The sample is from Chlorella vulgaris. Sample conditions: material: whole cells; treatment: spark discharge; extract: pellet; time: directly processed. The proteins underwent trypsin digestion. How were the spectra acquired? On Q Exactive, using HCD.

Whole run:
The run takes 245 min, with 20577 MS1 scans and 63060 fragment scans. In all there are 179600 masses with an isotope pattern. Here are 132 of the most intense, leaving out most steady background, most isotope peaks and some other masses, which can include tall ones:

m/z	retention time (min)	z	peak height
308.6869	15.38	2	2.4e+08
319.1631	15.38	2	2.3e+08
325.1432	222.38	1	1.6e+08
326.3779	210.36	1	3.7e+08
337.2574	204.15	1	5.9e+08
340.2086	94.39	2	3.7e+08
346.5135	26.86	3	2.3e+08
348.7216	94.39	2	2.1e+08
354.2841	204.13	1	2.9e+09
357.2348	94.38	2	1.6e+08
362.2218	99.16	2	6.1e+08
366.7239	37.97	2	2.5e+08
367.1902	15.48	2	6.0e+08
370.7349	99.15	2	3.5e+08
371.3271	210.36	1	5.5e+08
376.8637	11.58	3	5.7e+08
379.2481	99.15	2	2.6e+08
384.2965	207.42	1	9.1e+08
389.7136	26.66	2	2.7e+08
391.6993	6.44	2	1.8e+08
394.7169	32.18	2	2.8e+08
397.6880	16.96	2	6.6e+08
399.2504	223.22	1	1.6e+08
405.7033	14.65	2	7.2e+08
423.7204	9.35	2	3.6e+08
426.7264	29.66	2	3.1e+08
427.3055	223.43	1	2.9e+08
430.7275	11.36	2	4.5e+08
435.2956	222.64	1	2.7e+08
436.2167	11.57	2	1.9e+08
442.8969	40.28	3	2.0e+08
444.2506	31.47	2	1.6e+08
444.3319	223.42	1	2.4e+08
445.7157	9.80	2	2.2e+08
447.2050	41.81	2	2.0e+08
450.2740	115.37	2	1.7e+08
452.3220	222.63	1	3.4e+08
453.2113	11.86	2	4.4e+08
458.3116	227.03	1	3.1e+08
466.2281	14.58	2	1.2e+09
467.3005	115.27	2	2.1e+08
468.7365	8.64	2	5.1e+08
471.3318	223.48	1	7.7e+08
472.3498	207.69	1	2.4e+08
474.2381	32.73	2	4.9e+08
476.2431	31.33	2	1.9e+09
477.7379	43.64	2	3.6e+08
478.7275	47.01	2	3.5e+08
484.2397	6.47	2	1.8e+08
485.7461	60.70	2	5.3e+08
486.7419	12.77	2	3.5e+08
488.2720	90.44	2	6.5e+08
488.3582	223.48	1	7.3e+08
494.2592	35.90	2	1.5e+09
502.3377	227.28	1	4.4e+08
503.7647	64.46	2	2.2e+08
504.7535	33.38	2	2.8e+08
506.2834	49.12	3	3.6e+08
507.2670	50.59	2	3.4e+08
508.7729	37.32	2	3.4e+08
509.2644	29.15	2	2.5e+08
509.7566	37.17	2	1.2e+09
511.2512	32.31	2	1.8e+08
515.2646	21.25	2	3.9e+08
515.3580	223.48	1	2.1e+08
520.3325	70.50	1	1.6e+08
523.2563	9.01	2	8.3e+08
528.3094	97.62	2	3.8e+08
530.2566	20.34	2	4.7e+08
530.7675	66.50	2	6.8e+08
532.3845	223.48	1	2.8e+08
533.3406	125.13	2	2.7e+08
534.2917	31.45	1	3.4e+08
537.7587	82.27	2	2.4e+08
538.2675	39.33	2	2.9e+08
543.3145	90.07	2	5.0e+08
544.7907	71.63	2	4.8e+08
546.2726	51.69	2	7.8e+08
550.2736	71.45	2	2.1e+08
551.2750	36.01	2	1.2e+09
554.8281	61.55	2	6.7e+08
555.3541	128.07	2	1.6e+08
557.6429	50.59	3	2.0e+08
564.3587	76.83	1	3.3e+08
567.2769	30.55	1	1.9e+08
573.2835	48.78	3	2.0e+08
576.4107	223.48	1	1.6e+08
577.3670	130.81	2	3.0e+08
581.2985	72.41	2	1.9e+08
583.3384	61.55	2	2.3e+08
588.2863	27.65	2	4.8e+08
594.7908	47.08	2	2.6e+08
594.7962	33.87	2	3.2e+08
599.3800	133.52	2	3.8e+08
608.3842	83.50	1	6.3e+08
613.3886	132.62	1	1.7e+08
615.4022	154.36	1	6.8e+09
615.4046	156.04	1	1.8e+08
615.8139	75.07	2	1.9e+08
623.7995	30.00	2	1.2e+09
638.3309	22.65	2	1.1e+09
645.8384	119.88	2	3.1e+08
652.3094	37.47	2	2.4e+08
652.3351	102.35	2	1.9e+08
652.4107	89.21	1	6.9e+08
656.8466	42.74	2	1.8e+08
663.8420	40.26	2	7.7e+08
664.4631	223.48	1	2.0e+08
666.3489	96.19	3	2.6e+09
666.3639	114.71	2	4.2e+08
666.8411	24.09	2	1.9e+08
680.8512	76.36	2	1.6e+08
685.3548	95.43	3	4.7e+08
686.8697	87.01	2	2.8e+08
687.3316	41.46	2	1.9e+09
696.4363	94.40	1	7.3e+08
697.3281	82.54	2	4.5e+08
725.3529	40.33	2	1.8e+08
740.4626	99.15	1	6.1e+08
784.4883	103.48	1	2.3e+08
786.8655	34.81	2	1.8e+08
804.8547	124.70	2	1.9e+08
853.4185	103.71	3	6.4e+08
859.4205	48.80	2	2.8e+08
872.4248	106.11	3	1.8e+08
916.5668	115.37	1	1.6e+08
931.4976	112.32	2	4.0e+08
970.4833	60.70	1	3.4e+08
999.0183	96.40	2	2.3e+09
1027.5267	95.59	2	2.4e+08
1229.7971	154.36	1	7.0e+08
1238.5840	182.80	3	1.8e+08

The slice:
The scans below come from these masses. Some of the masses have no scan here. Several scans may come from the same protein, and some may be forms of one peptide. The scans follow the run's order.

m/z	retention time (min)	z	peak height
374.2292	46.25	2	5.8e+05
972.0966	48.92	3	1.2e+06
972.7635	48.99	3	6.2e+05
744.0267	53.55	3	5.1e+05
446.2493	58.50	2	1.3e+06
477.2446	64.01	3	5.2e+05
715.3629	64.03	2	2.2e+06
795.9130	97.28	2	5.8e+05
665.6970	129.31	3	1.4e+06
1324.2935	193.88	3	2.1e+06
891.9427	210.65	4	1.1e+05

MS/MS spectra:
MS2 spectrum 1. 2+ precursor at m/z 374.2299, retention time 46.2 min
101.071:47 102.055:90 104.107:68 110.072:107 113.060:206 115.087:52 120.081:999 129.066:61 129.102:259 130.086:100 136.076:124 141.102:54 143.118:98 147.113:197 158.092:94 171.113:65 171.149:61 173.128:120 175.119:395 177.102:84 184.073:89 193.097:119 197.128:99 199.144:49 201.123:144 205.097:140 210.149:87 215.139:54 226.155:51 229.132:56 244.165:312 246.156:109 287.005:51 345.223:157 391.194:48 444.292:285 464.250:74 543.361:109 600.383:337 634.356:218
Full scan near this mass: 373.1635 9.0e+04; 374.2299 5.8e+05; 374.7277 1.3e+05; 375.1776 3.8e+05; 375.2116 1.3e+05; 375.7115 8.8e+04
Top candidate: FGVVVAR
Estimated probability: 0.99
Fragment matches:
175.12: y1
246.16: y2
345.22: y3
444.29: y4
543.36: y5
600.38: y6
205.10: b2
158.09: y1-NH3
229.13: y2-NH3
177.10: a2
143.12: int VA-CO
171.11: int VA
171.15: int VV-CO
199.14: int VV
120.08: imm(F)

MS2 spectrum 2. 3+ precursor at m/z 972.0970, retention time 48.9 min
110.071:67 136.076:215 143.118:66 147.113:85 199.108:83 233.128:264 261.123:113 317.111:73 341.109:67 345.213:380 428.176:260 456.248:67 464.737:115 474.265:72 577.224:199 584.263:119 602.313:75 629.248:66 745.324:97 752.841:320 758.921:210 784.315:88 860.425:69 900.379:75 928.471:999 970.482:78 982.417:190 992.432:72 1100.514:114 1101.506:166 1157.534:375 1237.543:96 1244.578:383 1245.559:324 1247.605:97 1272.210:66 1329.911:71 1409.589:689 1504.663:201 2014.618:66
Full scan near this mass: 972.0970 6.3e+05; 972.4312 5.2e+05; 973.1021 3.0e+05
Top candidate: GDSSAAASHPTPSQDPYSGGDPTQQEPTK with an M+1 precursor
Estimated probability: 0.90
Fragment matches:
147.11: y1
345.21: y3
602.31: y5
928.47: y8
464.74: y8²⁺
1100.51: y10
1157.53: y11
1244.58: y12
1504.66: y14
752.84: y14²⁺
784.32: b9
982.42: b11
1409.59: b15
456.25: y4-H2O
629.25: b8-H2O
745.32: b16-NH3²⁺
199.11: int PT
233.13: int PY-CO
261.12: int PY
317.11: int SGGD
428.18: int PSQD
577.22: int PYSGGD
584.26: int PTQQE
110.07: imm(H)
136.08: imm(Y)

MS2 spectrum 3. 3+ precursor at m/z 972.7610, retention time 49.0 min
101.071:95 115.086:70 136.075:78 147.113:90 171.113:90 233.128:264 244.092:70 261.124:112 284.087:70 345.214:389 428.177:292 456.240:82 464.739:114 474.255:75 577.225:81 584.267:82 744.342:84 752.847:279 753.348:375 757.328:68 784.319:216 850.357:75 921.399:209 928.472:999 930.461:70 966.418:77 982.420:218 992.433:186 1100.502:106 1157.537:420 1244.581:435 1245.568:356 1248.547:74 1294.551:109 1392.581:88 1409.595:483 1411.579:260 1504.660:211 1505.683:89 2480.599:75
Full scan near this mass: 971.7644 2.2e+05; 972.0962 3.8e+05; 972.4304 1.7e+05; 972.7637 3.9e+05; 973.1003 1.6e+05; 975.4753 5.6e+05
Top candidate: GDSSAAASHPTPSQDPYSGGDPTQQEPTK with an M+3 precursor
Estimated probability: 0.90
Fragment matches:
147.11: y1
345.21: y3
474.26: y4
928.47: y8
464.74: y8²⁺
1100.50: y10
1157.54: y11
1244.58: y12
752.85: y14²⁺
966.42: y18²⁺
1248.55: y24²⁺
784.32: b9
982.42: b11
1294.55: b14
1409.60: b15
456.24: y4-H2O
744.34: y14-NH3²⁺
1392.58: b15-NH3
233.13: int PY-CO
244.09: int QD
261.12: int PY
428.18: int PSQD
577.23: int PYSGGD
584.27: int PTQQE
101.07: imm(Q)
136.08: imm(Y)
753.35: y14²⁺+i

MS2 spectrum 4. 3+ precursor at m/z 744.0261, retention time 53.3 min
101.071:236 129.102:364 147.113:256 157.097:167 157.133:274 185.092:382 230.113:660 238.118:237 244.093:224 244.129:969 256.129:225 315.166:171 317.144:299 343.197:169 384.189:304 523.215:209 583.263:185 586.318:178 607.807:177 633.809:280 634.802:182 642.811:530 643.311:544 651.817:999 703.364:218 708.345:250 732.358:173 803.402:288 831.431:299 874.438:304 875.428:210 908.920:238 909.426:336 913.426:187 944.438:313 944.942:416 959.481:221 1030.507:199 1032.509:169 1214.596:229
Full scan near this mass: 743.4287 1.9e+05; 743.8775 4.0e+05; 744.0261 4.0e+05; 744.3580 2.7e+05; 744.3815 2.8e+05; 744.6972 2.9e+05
Top candidate: SGVVAGQDTPVNKDEM[Oxidation]PDNLK
Estimated probability: 0.90
Fragment matches:
147.11: y1
586.32: y5
708.35: y12²⁺
908.92: y16²⁺
944.44: y17²⁺
244.13: b3
343.20: b4
129.10: y1-H2O
913.43: y8-CH4SO
101.07: imm(Q)
909.43: y16²⁺+i
944.94: y17²⁺+i

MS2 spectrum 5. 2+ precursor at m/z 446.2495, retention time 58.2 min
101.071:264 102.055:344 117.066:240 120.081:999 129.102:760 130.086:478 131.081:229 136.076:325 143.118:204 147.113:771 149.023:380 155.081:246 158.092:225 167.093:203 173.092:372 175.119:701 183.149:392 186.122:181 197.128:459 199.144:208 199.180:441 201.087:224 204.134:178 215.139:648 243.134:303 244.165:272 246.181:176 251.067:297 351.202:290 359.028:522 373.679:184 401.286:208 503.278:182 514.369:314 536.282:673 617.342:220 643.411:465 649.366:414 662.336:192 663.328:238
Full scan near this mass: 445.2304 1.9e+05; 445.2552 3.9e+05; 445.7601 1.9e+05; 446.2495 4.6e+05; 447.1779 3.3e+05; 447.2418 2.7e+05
Top candidate: ELLGQGFK
Estimated probability: 0.75
Fragment matches:
147.11: y1
351.20: y3
536.28: y5
649.37: y6
243.13: b2
129.10: y1-H2O
130.09: y1-NH3
102.06: a1
215.14: a2
101.07: imm(Q)
120.08: imm(F)

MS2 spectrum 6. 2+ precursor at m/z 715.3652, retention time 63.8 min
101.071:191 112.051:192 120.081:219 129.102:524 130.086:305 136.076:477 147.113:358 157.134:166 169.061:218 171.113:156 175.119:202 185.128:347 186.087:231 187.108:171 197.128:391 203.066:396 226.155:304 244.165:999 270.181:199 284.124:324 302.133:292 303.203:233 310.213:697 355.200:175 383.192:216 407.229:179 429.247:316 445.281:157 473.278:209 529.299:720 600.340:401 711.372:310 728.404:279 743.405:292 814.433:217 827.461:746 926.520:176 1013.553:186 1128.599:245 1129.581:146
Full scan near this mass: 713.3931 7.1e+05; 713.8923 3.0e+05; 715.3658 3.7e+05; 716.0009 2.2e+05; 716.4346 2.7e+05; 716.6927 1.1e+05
Top candidate: SDVDSVVQAPEGVK
Estimated probability: 0.99
Fragment matches:
147.11: y1
303.20: y3
529.30: y5
600.34: y6
728.40: y7
827.46: y8
926.52: y9
1013.55: y10
1128.60: y11
203.07: b2
302.13: b3
129.10: y1-H2O
130.09: y1-NH3
711.37: y7-NH3
284.12: b3-H2O
383.19: int PEGV
101.07: imm(Q)

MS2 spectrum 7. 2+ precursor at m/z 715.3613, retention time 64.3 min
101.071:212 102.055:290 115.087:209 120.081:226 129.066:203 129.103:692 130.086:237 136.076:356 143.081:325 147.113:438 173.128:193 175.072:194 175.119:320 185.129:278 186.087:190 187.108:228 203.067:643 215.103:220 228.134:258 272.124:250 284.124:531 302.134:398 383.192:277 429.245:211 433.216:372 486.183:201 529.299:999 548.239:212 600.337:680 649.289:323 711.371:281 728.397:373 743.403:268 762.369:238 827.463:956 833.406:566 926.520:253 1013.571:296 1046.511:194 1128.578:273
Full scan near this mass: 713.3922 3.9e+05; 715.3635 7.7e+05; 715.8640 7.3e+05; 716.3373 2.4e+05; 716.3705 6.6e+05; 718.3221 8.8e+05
The same precursor as scan 6. The peaks in common include that scan's y1, y5, y6, y7, y8, y9, y10 and y11.
Top candidate: SDVDSVVQAPEGVK
Estimated probability: 0.99
Fragment matches:
147.11: y1
529.30: y5
600.34: y6
728.40: y7
827.46: y8
926.52: y9
1013.57: y10
1128.58: y11
203.07: b2
302.13: b3
129.10: y1-H2O
130.09: y1-NH3
711.37: y7-NH3
284.12: b3-H2O
486.18: b5-H2O
175.07: a2
187.11: int SV
215.10: int DV
228.13: int VQ
383.19: int PEGV
101.07: imm(Q)
102.06: imm(E)

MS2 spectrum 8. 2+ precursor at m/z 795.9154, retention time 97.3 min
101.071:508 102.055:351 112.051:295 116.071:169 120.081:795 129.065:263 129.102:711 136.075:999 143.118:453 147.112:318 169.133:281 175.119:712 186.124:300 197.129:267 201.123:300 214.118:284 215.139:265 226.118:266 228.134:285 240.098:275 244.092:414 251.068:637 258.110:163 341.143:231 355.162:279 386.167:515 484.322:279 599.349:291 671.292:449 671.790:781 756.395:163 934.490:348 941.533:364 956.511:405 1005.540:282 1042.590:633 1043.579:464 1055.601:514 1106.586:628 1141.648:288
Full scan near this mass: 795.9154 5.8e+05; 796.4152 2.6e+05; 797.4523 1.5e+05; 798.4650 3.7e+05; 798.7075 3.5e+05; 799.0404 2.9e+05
Top candidate: GGEAAVTAVEM[Oxidation]ASLLR
Estimated probability: 0.90
Fragment matches:
175.12: y1
1005.54: y9
1106.59: y10
244.09: b3
386.17: b5
756.40: b9
1042.59: y10-CH4SO
102.06: imm(E)

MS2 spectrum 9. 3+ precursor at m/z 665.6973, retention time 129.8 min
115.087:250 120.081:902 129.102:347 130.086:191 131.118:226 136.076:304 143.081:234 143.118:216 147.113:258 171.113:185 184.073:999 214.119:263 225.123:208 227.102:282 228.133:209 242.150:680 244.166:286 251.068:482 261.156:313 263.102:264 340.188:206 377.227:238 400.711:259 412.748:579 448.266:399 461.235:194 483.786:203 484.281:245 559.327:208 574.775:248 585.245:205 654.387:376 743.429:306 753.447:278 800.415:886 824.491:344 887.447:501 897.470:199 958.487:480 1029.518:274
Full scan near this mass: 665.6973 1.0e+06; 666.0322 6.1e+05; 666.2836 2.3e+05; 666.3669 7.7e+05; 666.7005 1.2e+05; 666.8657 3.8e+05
Top candidate: LQVAELVAAAAASPELAENK
Estimated probability: 0.99
Fragment matches:
147.11: y1
261.16: y2
461.24: y4
800.42: y7
400.71: y7²⁺
887.45: y8
958.49: y9
1029.52: y10
242.15: b2
654.39: b6
753.45: b7
824.49: b8
129.10: y1-H2O
130.09: y1-NH3
225.12: b2-NH3
214.12: int AAA
340.19: int PEL

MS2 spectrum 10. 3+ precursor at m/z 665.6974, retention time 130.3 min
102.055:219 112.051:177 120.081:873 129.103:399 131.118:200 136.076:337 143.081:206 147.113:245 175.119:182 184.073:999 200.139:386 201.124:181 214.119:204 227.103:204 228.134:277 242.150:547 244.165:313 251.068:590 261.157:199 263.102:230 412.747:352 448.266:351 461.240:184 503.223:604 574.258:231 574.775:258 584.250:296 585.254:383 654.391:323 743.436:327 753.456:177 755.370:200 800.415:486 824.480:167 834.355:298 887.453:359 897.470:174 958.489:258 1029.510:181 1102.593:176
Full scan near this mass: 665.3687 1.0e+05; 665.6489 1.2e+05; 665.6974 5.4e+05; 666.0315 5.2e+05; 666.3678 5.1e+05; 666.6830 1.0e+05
The same precursor as scan 9. Recurring here: scan 9's b8, y1, y2, y4, y7, y8, y9 and y10.
Top candidate: LQVAELVAAAAASPELAENK
Estimated probability: 0.99
Fragment matches:
147.11: y1
261.16: y2
461.24: y4
800.42: y7
887.45: y8
958.49: y9
1029.51: y10
242.15: b2
654.39: b6
753.46: b7
824.48: b8
129.10: y1-H2O
214.12: int AAA
102.06: imm(E)

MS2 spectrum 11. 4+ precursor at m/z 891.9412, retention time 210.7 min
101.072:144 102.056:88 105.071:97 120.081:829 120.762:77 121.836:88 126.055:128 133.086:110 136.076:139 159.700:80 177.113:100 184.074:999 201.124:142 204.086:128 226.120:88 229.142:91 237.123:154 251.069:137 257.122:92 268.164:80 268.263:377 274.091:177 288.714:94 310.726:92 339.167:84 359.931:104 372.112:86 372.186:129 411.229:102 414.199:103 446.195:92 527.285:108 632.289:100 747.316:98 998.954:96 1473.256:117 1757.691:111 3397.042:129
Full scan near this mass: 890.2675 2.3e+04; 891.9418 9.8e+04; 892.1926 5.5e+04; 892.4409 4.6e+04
Top candidate: not identified

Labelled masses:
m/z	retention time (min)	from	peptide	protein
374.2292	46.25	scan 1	FGVVVAR	6,7-dimethyl-8-ribityllumazine synthase (A0A9D4TNP9)
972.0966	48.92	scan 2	GDSSAAASHPTPSQDPYSGGDPTQQEPTK with an M+1 precursor	Uncharacterized protein (A0A9D4TG75)
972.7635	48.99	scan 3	GDSSAAASHPTPSQDPYSGGDPTQQEPTK with an M+3 precursor	Uncharacterized protein (A0A9D4TG75)
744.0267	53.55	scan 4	SGVVAGQDTPVNKDEM[Oxidation]PDNLK	Uncharacterized protein (A0A9D4TG75)
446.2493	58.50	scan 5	ELLGQGFK (uncertain)	NAD(P)-binding domain-containing protein (A0A9D4TN01), if the peptide is right
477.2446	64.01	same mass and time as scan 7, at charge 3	SDVDSVVQAPEGVK	Uncharacterized protein (A0A9D4TG75)
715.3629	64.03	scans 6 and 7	SDVDSVVQAPEGVK	Uncharacterized protein (A0A9D4TG75)
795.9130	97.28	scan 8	GGEAAVTAVEM[Oxidation]ASLLR	6,7-dimethyl-8-ribityllumazine synthase (A0A9D4TNP9)
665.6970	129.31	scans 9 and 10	LQVAELVAAAAASPELAENK	NAD(P)-binding domain-containing protein (A0A9D4TN01)
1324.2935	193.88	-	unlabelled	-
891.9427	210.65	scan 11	unlabelled	-

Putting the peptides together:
- Scans 1 and 8: 2 peptides of 6,7-dimethyl-8-ribityllumazine synthase (D9Q98_005169, A0A9D4TNP9). These scans cover residues 73-79 and 194-209 of its 222 residues.
- Scans 2, 3, 4, 6 and 7: 3 peptides of Uncharacterized protein (D9Q98_008171, A0A9D4TG75). These scans cover residues 26-60 and 79-107 of its 110 residues.